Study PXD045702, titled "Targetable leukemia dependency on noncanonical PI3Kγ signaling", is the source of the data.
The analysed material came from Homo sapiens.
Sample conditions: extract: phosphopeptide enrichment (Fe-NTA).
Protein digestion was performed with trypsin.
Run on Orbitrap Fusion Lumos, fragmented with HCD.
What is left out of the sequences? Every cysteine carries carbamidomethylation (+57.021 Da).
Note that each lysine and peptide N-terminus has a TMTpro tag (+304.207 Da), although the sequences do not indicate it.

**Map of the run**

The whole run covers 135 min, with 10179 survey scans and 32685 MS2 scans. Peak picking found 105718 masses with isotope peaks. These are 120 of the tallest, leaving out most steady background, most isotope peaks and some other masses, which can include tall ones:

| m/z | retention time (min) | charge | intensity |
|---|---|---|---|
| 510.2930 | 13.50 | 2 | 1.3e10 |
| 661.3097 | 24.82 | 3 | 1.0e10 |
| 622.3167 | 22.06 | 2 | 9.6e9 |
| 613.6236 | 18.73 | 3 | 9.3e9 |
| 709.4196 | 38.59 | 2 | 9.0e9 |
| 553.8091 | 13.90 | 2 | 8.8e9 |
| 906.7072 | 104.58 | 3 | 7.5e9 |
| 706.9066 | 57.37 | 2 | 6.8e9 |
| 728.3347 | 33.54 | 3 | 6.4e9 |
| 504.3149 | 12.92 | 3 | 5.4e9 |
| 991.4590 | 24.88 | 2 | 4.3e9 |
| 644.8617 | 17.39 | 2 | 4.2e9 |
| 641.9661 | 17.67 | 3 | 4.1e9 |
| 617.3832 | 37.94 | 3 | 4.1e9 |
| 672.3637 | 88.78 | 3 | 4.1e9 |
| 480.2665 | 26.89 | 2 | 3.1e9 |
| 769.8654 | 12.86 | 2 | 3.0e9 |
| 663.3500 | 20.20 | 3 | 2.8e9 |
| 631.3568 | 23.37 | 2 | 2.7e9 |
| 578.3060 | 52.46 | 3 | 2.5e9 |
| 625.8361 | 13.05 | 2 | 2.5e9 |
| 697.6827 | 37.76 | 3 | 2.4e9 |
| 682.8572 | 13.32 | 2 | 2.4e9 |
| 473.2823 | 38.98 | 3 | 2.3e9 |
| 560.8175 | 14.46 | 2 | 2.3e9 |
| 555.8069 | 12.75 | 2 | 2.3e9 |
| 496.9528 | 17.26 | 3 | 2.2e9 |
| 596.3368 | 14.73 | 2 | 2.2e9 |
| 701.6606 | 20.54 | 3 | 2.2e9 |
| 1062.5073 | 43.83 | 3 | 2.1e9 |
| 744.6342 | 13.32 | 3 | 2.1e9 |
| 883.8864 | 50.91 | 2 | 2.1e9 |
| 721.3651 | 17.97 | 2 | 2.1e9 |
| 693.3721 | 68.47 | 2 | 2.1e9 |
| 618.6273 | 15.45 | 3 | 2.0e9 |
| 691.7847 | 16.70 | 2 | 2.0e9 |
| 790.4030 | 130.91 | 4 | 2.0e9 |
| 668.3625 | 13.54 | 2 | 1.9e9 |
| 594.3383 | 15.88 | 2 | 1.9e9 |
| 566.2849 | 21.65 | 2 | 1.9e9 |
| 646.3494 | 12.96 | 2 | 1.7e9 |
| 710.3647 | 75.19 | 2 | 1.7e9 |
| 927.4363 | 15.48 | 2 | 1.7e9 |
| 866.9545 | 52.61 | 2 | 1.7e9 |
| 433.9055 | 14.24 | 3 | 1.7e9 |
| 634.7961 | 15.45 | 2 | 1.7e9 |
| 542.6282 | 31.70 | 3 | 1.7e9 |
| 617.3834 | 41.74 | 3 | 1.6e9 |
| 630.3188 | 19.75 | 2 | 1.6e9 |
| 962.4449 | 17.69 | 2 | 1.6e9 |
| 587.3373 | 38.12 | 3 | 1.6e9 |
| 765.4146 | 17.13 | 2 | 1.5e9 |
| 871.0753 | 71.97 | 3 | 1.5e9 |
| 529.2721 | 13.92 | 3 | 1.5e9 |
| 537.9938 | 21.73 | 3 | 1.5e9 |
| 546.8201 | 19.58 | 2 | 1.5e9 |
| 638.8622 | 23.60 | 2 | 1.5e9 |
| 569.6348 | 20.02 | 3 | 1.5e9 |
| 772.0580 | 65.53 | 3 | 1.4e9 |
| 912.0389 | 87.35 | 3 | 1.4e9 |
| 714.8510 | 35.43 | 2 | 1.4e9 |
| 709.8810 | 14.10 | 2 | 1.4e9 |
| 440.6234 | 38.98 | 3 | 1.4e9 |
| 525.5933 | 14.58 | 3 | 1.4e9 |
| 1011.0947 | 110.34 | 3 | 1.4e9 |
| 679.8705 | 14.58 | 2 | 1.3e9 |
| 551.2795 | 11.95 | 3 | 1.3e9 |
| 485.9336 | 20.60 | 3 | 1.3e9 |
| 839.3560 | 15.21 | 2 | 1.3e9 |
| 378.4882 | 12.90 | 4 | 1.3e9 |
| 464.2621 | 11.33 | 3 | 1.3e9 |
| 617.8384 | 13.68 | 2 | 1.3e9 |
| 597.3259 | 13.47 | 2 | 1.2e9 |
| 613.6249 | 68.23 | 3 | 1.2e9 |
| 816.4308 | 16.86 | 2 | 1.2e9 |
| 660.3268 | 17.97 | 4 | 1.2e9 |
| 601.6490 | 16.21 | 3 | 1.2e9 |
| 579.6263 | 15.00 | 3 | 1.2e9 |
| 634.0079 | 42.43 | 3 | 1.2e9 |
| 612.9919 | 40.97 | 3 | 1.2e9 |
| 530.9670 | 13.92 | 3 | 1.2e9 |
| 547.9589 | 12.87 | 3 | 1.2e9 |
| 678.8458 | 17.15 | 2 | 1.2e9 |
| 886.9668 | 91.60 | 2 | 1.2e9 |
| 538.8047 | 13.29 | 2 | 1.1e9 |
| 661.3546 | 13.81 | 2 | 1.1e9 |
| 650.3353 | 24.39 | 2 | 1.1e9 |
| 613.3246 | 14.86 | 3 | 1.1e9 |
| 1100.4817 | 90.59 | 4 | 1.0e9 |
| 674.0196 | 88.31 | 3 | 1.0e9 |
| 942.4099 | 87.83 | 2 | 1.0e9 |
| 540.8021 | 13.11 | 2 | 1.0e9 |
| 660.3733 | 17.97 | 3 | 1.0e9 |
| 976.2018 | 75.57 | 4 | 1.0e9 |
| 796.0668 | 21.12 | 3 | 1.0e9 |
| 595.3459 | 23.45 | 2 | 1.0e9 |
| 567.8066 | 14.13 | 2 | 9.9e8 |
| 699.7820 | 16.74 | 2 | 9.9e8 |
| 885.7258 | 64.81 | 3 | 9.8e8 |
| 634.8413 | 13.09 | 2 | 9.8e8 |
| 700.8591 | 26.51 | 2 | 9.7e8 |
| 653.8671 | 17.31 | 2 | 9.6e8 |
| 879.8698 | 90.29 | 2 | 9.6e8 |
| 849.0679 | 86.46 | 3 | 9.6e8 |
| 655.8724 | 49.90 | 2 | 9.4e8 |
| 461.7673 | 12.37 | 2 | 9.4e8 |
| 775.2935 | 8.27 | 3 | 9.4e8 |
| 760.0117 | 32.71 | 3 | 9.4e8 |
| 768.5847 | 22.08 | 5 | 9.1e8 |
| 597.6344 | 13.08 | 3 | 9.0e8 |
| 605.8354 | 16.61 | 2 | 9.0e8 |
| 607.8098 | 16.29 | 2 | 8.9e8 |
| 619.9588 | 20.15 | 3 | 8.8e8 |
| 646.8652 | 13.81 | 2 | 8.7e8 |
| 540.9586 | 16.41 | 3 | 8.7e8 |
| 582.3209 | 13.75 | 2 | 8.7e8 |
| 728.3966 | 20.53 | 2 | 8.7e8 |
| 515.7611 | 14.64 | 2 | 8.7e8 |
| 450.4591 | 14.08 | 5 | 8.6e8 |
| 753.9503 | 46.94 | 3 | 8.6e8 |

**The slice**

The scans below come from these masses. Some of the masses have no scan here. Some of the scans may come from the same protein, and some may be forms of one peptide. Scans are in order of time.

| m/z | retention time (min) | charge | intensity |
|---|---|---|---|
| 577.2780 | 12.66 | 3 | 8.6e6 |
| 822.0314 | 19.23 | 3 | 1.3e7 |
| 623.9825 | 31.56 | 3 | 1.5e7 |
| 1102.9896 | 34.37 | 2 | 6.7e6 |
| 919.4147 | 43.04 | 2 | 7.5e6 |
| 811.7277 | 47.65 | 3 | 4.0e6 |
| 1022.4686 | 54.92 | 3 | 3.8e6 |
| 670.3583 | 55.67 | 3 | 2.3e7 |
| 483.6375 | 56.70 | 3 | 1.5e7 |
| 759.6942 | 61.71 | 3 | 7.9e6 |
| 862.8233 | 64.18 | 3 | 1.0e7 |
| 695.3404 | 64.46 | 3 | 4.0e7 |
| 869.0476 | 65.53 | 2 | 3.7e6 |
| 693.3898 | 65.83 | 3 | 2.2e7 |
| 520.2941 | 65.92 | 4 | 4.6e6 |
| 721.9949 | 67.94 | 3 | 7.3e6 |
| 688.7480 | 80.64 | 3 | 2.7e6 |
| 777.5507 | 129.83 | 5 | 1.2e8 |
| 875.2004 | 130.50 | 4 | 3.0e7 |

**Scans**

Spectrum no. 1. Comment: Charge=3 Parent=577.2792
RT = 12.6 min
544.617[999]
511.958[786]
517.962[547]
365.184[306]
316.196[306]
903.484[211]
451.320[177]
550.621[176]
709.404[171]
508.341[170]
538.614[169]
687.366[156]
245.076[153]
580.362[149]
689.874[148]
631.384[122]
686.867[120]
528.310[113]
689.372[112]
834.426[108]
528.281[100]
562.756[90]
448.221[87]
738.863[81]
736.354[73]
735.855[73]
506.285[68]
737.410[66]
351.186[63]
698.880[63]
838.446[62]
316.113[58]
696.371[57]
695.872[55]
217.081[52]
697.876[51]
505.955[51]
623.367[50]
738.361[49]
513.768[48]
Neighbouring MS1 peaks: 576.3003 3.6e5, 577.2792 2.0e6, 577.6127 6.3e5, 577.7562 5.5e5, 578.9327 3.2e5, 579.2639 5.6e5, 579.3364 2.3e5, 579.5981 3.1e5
Candidate: SRT(ph)PS(ph)NDGK, 70% or S(ph)RTPS(ph)NDGK, 30%
These differ only in where the modification sits.
Protein: Mediator of RNA polymerase II transcription subunit 1 (MED1, Q15648)
Peak annotations for the leading candidate:
ion	m/z
y(1)	451.320
y(2)	508.341
y(3)	623.367
y(4)	737.410
b(3)++	365.184
y(6)-H3PO4	903.484
b(3)-H3PO4	631.384
b(3)-H3PO4++	316.196
b(5)-H3PO4++	448.221
b(7)-H3PO4++	562.756
parent-H3PO4+++	544.617

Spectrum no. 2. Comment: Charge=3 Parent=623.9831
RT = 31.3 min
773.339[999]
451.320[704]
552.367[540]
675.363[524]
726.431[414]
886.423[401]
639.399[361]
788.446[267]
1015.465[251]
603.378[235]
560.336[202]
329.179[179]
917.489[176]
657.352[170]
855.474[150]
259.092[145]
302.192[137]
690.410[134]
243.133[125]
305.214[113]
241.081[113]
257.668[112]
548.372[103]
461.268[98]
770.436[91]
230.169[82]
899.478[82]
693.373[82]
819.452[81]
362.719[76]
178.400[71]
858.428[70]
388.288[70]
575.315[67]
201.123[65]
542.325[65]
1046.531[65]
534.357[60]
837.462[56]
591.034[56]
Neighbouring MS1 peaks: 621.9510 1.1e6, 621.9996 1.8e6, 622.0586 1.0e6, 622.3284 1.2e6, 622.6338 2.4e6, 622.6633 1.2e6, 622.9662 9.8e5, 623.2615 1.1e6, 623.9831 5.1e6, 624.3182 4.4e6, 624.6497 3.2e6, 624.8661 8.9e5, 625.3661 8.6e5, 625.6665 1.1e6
Candidate: SS(ph)VDLEESSTK, 65% or S(ph)SVDLEESSTK, 35%
These differ only in where the modification sits.
Protein: Biorientation of chromosomes in cell division protein 1-like 1 (BOD1L1, Q8NFC6)
Peak annotations for the leading candidate:
ion	m/z
y(1)	451.320
y(2)	552.367
y(3)	639.399
y(4)	726.431
y(5)	855.474
b(4)	773.339
b(5)	886.423
b(6)	1015.465
y(2)-H2O	534.357
y(5)-H2O	837.462
b(2)-H3PO4	461.268
b(3)-H3PO4	560.336
b(4)-H3PO4	675.363
b(5)-H3PO4	788.446
b(6)-H3PO4	917.489
b(7)-H3PO4	1046.531
a(5)	858.428
int EE-H2O	241.081
int LE	243.133
int EE	259.092
intact tag	305.214

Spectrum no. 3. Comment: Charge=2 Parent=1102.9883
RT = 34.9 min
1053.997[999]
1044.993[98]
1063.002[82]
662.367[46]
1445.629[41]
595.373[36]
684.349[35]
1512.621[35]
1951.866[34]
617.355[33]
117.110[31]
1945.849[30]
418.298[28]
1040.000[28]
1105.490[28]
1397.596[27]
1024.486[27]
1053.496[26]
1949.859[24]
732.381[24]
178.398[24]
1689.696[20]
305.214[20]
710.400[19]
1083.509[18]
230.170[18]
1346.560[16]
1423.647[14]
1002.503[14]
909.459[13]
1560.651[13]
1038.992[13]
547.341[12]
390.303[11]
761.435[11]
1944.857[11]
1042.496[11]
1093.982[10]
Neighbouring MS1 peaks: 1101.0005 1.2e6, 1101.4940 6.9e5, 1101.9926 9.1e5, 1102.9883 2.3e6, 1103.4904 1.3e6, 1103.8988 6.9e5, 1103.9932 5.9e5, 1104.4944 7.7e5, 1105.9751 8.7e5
Candidate: LEDPCPPS(ph)FCS(ph)K, 90%
Protein: Neurogenic locus notch homolog protein 4 (NOTCH4, Q99466)
Peak annotations:
ion	m/z
b(1)	418.298
b(2)	547.341
b(3)	662.367
y(9)-H3PO4	1445.629
y(10)-H3PO4	1560.651
y(11)-H3PO4	1689.696
a(1)	390.303
parent-H3PO4++	1053.997
parent-H2O++	1093.982
intact tag	305.214

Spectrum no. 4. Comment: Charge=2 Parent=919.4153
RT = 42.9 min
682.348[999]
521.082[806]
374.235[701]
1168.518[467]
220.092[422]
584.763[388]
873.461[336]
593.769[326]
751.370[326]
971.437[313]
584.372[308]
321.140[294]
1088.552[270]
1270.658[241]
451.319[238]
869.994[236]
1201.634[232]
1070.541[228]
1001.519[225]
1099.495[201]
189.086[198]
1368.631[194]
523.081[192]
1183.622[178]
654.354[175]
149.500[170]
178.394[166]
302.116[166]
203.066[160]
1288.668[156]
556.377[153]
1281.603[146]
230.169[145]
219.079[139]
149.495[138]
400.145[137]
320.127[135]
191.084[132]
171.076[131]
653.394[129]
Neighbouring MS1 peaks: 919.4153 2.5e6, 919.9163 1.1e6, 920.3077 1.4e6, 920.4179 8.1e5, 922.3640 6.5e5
Candidate: S(ph)PISSDQSLSMTSN, 99%
Protein: Mediator of RNA polymerase II transcription subunit 1 (MED1, Q15648)
Peak annotations:
ion	m/z
y(2)	220.092
y(3)	321.140
b(3)	682.348
b(6)	971.437
b(7)	1099.495
y(2)-NH3	203.066
b(3)-H3PO4	584.372
b(4)-H2O	751.370
b(6)-H3PO4	873.461
b(7)-H3PO4	1001.519
b(8)-H3PO4	1088.552
b(8)-H2O	1168.518
b(9)-H3PO4	1201.634
b(9)-H2O	1281.603
b(10)-H3PO4	1288.668
b(10)-H2O	1368.631
a(3)	654.354
int TS-H2O	171.076
int TS	189.086
int SM-CO	191.084
int SM	219.079
int SMT-H2O	302.116
int SMT	320.127

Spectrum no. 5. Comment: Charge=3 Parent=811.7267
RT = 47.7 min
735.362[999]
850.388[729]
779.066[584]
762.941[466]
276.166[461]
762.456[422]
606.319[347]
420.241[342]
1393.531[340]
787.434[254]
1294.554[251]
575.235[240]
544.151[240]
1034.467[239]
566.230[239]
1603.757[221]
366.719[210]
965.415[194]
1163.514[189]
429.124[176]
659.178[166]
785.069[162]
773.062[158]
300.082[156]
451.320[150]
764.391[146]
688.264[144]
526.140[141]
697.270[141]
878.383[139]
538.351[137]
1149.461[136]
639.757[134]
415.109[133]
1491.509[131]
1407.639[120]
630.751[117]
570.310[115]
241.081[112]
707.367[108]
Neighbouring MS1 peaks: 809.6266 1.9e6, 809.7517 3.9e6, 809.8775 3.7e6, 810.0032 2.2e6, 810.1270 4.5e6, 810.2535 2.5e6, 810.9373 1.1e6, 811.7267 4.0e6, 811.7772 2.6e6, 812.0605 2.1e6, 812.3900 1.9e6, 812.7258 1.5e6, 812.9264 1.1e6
Candidate: RTST(ph)PVIMEGVQEETDTR, 65% or RTS(ph)TPVIMEGVQEETDTR, 15% or RT(ph)STPVIMEGVQEETDTR, 5%
These differ only in where the modification sits.
Protein: Biorientation of chromosomes in cell division protein 1-like 1 (BOD1L1, Q8NFC6)
Peak annotations for the leading candidate:
ion	m/z
y(2)	276.166
y(7)	878.383
y(9)	1034.467
y(10)	1163.514
y(11)	1294.554
y(12)	1407.639
y(14)	1603.757
b(7)++	570.310
b(4)-H3PO4++	366.719
parent-H3PO4+++	779.066

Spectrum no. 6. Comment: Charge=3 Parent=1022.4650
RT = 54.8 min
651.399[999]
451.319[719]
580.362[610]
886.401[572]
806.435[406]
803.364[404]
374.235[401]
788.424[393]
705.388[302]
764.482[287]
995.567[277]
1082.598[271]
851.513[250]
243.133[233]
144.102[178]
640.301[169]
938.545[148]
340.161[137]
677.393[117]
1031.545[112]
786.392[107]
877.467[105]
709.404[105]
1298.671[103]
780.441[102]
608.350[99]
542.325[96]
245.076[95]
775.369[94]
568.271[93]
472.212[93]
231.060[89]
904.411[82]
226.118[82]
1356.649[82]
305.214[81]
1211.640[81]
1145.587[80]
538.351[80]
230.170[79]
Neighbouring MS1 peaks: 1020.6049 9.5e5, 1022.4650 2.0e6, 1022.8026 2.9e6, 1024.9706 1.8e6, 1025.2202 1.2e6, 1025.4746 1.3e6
Candidate: S(ph)PAYTPQNLDS(ph)ESESGSSIAEK, 90% or S(ph)PAYTPQNLDSES(ph)ESGSSIAEK, 10%
These differ only in where the modification sits.
Protein: Mediator of RNA polymerase II transcription subunit 1 (MED1, Q15648)
Peak annotations for the leading candidate:
ion	m/z
y(1)	451.319
y(2)	580.362
y(3)	651.399
y(4)	764.482
y(5)	851.513
y(6)	938.545
y(7)	995.567
y(8)	1082.598
y(9)	1211.640
y(10)	1298.671
b(1)	472.212
b(3)	640.301
b(4)	803.364
b(5)	904.411
b(9)	1356.649
y(4)-NH3++	374.235
b(3)-H3PO4	542.325
b(4)-H3PO4	705.388
b(5)-H3PO4	806.435
b(5)-H2O	886.401
b(7)-H3PO4	1031.545
b(8)-H3PO4	1145.587
a(4)	775.369
int PQ	226.118
int PQN	340.161
int PQNLD	568.271
intact tag	305.214

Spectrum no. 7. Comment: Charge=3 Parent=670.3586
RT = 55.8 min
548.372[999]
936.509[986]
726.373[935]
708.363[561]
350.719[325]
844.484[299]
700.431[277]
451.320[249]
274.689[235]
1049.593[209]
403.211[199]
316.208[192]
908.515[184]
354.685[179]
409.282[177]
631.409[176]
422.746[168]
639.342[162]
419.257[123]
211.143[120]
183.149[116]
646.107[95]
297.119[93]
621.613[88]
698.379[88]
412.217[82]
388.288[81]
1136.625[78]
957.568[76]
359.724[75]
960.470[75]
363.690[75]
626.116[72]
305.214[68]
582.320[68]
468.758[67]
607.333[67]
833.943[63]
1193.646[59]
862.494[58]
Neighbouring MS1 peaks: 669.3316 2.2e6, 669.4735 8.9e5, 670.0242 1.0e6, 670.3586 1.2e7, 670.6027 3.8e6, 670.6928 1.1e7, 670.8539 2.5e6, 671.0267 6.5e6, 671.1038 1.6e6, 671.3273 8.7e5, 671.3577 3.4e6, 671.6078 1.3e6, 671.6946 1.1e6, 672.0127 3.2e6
Candidate: NYGSPLISGST(ph)PK, 95%
Protein: Mediator of RNA polymerase II transcription subunit 1 (MED1, Q15648)
Peak annotations:
ion	m/z
y(1)	451.320
y(2)	548.372
y(2)++	274.689
y(6)	960.470
b(1)	419.257
b(2)	582.320
b(3)	639.342
b(4)	726.373
b(6)	936.509
b(7)	1049.593
b(8)	1136.625
b(9)	1193.646
y(3)-H3PO4	631.409
y(3)-H3PO4++	316.208
y(4)-H3PO4++	359.724
y(6)-H3PO4	862.494
b(4)-H2O	708.363
a(4)	698.379
a(6)	908.515
int PL-CO	183.149
int PL	211.143
intact tag	305.214

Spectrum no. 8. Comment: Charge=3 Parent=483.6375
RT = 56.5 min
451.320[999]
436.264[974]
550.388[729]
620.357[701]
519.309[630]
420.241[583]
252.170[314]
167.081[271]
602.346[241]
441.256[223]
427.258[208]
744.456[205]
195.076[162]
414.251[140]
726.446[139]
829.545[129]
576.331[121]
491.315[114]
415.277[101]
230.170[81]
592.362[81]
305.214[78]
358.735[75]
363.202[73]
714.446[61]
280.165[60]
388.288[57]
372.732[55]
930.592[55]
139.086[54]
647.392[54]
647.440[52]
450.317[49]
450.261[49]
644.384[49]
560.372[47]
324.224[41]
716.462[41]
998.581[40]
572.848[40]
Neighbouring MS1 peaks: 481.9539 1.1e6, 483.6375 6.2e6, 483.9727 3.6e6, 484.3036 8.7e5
Candidate: DVTLS(-h2o)PVK, 90%
Protein: Biorientation of chromosomes in cell division protein 1-like 1 (BOD1L1, Q8NFC6)
Peak annotations:
ion	m/z
y(1)	451.320
y(2)	550.388
y(3)	647.440
y(3)++	324.224
y(4)	716.462
y(4)++	358.735
y(5)	829.545
y(5)++	415.277
y(6)	930.592
b(1)	420.241
b(2)	519.309
b(3)	620.357
b(7)	998.581
b(3)-H2O	602.346
a(2)	491.315
a(3)	592.362
int S(-h2o)P-CO	139.086
int S(-h2o)P	167.081
int LS(-h2o)P	280.165
intact tag	305.214

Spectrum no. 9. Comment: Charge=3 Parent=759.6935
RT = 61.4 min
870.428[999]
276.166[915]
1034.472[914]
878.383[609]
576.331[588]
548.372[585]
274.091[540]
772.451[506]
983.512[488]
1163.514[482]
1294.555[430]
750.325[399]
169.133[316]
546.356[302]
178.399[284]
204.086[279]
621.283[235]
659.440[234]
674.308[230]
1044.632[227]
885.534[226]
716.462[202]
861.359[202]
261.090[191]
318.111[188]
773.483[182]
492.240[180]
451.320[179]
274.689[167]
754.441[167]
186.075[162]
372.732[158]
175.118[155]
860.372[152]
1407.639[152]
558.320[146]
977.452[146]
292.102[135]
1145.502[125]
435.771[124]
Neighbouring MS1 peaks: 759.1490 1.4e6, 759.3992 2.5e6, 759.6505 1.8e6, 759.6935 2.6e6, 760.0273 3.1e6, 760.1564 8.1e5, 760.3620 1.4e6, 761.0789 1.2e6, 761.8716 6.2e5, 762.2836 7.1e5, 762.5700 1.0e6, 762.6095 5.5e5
Candidate: TS(ph)TPVIMEGVQEETDTR, 50% or TST(ph)PVIMEGVQEETDTR, 45% or T(ph)STPVIMEGVQEETDTR, 5%
These differ only in where the modification sits.
Protein: Biorientation of chromosomes in cell division protein 1-like 1 (BOD1L1, Q8NFC6)
Peak annotations for the leading candidate:
ion	m/z
y(1)	175.118
y(2)	276.166
y(4)	492.240
y(5)	621.283
y(6)	750.325
y(7)	878.383
y(8)	977.452
y(9)	1034.472
y(10)	1163.514
y(11)	1294.555
y(12)	1407.639
b(3)	674.308
b(5)	870.428
b(6)	983.512
y(7)-H2O	860.372
y(7)-NH3	861.359
y(10)-H2O	1145.502
b(3)-H3PO4	576.331
b(5)-H3PO4	772.451
b(6)-H3PO4	885.534
int ME	261.090
int MEG	318.111

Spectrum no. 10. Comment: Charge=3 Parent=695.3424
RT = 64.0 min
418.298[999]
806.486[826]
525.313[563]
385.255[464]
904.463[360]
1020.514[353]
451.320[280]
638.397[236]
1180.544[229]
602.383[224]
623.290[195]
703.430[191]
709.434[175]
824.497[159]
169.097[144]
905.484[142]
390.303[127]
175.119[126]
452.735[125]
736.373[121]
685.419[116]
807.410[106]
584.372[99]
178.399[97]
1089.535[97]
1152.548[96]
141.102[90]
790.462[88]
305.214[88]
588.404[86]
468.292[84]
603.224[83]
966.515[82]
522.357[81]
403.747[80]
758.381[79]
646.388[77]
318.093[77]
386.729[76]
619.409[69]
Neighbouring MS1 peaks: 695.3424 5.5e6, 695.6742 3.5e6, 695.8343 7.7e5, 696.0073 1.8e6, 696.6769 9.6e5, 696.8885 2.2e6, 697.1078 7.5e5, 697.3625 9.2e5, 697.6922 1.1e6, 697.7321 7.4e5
Candidate: LPSTSDDCPAIGT(ph)PLR, 99%
Protein: Mediator of RNA polymerase II transcription subunit 1 (MED1, Q15648)
Peak annotations:
ion	m/z
y(1)	175.119
y(3)	385.255
y(5)	623.290
y(6)	736.373
y(7)	807.410
y(8)	904.463
y(8)++	452.735
b(1)	418.298
b(3)	602.383
b(4)	703.430
b(5)	790.462
b(6)	905.484
b(7)	1020.514
b(8)	1180.544
y(4)-H3PO4	468.292
y(5)-H3PO4	525.313
y(6)-H3PO4	638.397
y(7)-H3PO4	709.434
y(8)-H3PO4	806.486
y(8)-H3PO4++	403.747
y(9)-H3PO4	966.515
b(3)-H2O	584.372
b(4)-H2O	685.419
a(1)	390.303
a(8)	1152.548
int PA-CO	141.102
int PA	169.097
int SDD	318.093
int PSTSDD	603.224
intact tag	305.214

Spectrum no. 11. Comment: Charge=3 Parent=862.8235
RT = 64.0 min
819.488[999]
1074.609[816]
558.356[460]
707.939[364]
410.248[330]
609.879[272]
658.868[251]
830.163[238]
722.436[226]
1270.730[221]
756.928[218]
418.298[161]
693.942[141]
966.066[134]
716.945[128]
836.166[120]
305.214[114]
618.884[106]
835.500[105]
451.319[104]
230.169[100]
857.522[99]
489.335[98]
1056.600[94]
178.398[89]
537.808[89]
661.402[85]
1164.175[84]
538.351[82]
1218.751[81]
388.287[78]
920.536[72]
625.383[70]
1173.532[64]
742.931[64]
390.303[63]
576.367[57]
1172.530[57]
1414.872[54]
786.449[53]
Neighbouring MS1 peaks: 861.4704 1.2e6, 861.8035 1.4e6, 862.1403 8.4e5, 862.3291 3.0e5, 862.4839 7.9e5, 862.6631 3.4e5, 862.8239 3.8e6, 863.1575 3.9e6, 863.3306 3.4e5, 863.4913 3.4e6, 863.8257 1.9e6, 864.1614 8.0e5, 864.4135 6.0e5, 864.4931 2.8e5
Candidate: LAS(ph)PMKPVPGTPPSSK, 99%
Protein: Mediator of RNA polymerase II transcription subunit 1 (MED1, Q15648)
Peak annotations:
ion	m/z
y(1)	451.319
y(2)	538.351
y(3)	625.383
y(4)	722.436
y(5)	819.488
y(5)++	410.248
y(6)	920.536
y(8)	1074.609
y(8)++	537.808
y(10)	1270.730
y(13)++	966.066
b(1)	418.298
b(2)	489.335
b(6)++	658.868
b(8)++	756.928
y(8)-H2O	1056.600
b(3)-H3PO4	558.356
b(5)-H3PO4	786.449
b(6)-H3PO4	1218.751
b(6)-H3PO4++	609.879
b(8)-H3PO4	1414.872
b(8)-H3PO4++	707.939
b(11)-H3PO4++	835.500
a(1)	390.303
parent-H3PO4+++	830.163
int PMK	661.402
int PMKPV	857.522
intact tag	305.214

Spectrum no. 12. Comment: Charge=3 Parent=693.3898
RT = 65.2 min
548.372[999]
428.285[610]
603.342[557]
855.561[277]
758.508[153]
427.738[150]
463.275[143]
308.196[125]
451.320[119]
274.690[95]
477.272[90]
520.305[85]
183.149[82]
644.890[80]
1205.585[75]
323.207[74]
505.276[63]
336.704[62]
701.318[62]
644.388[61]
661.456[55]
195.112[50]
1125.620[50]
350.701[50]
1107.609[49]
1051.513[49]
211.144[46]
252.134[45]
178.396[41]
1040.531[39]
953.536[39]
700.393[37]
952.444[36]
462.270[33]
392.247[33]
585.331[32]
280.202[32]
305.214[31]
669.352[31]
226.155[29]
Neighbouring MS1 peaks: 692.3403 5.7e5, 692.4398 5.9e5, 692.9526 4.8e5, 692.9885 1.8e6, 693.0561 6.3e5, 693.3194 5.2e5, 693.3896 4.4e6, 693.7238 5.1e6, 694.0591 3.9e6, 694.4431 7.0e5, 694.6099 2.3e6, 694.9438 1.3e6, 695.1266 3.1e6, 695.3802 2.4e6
Candidate: SQT(ph)PPGVATPPIPK, 99%
Protein: Mediator of RNA polymerase II transcription subunit 1 (MED1, Q15648)
Peak annotations:
ion	m/z
y(1)	451.320
y(2)	548.372
y(2)++	274.690
y(3)	661.456
y(4)	758.508
y(5)	855.561
y(5)++	428.285
b(1)	392.247
b(2)	520.305
b(3)	701.318
b(6)	952.444
b(7)	1051.513
b(3)-H3PO4	603.342
b(4)-H3PO4	700.393
b(7)-H3PO4	953.536
b(9)-H3PO4	1125.620
b(9)-H2O	1205.585
int PI-CO	183.149
int PP	195.112
int PI	211.144
int PPG	252.134
int PPI	308.196
intact tag	305.214

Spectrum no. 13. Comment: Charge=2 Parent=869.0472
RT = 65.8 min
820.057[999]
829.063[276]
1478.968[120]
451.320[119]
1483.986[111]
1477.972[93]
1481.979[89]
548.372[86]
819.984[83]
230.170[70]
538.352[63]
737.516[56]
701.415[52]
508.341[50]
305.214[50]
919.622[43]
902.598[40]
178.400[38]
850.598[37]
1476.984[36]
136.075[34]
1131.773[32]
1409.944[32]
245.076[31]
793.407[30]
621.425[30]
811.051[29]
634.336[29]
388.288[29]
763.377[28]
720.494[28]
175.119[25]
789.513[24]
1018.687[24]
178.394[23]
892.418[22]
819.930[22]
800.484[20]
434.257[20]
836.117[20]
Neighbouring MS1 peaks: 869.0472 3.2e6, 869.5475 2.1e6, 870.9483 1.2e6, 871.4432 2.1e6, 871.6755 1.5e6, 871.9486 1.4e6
Candidate: KLS(ph)VLGK, 70% or KIS(ph)VLGK, 25%
These differ only by I and L, which have the same mass.
Protein: Biorientation of chromosomes in cell division protein 1-like 1 (BOD1L1, Q8NFC6) (or a close relative)
Peak annotations for the leading candidate:
ion	m/z
y(1)	451.320
y(2)	508.341
y(3)	621.425
y(4)	720.494
b(1)	737.516
b(2)	850.598
y(5)-H3PO4	789.513
y(6)-H3PO4	902.598
b(3)-H3PO4	919.622
b(4)-H3PO4	1018.687
b(5)-H3PO4	1131.773
parent-H3PO4++	820.057
intact tag	305.214

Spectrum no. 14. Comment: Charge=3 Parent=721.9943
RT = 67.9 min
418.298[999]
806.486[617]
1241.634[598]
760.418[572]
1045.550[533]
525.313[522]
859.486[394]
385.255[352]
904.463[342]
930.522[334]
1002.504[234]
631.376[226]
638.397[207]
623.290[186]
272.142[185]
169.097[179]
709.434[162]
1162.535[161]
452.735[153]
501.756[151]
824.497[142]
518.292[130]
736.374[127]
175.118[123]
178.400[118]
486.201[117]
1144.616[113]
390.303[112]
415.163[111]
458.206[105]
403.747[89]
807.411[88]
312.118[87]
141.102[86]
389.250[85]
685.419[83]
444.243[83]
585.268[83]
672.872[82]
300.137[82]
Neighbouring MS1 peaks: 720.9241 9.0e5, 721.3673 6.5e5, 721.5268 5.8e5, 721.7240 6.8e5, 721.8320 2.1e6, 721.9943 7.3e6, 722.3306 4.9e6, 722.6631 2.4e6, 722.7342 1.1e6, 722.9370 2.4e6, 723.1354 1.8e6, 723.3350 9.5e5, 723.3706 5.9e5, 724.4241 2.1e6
Candidate: LPSTS(ph)DDCPAIGT(ph)PLR, 45% or LPS(ph)TSDDCPAIGT(ph)PLR, 40% or LPST(ph)SDDCPAIGT(ph)PLR, 15%
These differ only in where the modification sits.
Protein: Mediator of RNA polymerase II transcription subunit 1 (MED1, Q15648)
Peak annotations for the leading candidate:
ion	m/z
y(1)	175.118
y(3)	385.255
y(5)	623.290
y(6)	736.374
y(7)	807.411
y(8)	904.463
y(8)++	452.735
b(1)	418.298
y(5)-H3PO4	525.313
y(6)-H3PO4	638.397
y(7)-H3PO4	709.434
y(8)-H3PO4	806.486
y(8)-H3PO4++	403.747
b(4)-H2O	685.419
b(7)-H3PO4	1002.504
b(8)-H3PO4	1162.535
a(1)	390.303
int PA-CO	141.102
int PA	169.097

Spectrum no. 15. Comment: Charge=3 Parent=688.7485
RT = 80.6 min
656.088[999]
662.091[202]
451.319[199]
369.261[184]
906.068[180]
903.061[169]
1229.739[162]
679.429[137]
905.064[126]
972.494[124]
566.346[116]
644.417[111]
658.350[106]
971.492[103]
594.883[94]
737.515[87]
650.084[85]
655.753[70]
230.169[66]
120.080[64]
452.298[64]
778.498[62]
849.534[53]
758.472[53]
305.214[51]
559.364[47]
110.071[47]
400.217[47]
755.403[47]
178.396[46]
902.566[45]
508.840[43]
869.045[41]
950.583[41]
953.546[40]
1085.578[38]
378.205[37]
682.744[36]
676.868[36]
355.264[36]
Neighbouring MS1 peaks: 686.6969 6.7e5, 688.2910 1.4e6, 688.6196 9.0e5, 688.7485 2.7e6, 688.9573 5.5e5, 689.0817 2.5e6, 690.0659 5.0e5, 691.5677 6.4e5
Candidate: KPS(ph)LTAVIDK, 99%
Protein: Mediator of RNA polymerase II transcription subunit 1 (MED1, Q15648)
Peak annotations:
ion	m/z
y(1)	451.319
y(2)	566.346
y(3)	679.429
y(4)	778.498
y(5)	849.534
y(6)	950.583
b(1)	737.515
b(1)++	369.261
y(9)-H3PO4	1229.739
b(3)-H3PO4++	452.298
b(4)-H3PO4++	508.840
b(5)-H3PO4++	559.364
b(6)-H3PO4++	594.883
b(7)-H3PO4++	644.417
b(9)-H3PO4++	758.472
parent-H3PO4+++	656.088
parent-H2O+++	682.744
intact tag	305.214

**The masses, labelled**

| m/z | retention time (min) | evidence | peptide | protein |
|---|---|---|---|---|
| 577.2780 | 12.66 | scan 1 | SRT(ph)PS(ph)NDGK (site uncertain) | MED1 |
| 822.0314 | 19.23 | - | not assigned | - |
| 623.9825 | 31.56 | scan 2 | SS(ph)VDLEESSTK (site uncertain) | BOD1L1 |
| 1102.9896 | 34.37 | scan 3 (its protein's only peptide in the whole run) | LEDPCPPS(ph)FCS(ph)K | NOTCH4 (rests on one peptide) |
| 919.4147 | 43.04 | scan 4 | S(ph)PISSDQSLSMTSN | MED1 |
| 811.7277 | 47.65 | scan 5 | RTST(ph)PVIMEGVQEETDTR (site uncertain) | BOD1L1 |
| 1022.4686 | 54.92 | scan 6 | S(ph)PAYTPQNLDS(ph)ESESGSSIAEK (site uncertain) | MED1 |
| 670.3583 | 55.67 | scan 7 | NYGSPLISGST(ph)PK | MED1 |
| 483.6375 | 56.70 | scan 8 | DVTLS(-h2o)PVK | BOD1L1 |
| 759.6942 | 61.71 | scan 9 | TS(ph)TPVIMEGVQEETDTR (site uncertain) | BOD1L1 |
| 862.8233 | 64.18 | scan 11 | LAS(ph)PMKPVPGTPPSSK | MED1 |
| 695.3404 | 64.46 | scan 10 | LPSTSDDCPAIGT(ph)PLR | MED1 |
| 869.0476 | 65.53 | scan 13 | KLS(ph)VLGK (I or L uncertain) | BOD1L1 (or a close relative) |
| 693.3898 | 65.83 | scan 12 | SQT(ph)PPGVATPPIPK | MED1 |
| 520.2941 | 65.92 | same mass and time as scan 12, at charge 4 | SQT(ph)PPGVATPPIPK | MED1 |
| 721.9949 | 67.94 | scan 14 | LPSTS(ph)DDCPAIGT(ph)PLR (site uncertain) | MED1 |
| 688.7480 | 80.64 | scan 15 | KPS(ph)LTAVIDK | MED1 |
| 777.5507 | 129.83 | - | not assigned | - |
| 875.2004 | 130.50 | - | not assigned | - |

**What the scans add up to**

- Scans 1, 4, 6, 7, 10, 11, 12, 14 and 15: 8 peptides of Mediator of RNA polymerase II transcription subunit 1 (MED1, Q15648). These scans cover residues 793-808, 996-1004, 1049-1062, 1205-1220, 1300-1309, 1430-1442, 1453-1474 and 1536-1549 of its 1581 residues.
- Scans 2, 5, 8, 9 and 13: 5 peptides of Biorientation of chromosomes in cell division protein 1-like 1 (BOD1L1, Q8NFC6). These scans cover residues 537-547, 657-674, 798-804 and 1527-1534 of its 3051 residues. 1 of the peptides could also come from a close relative.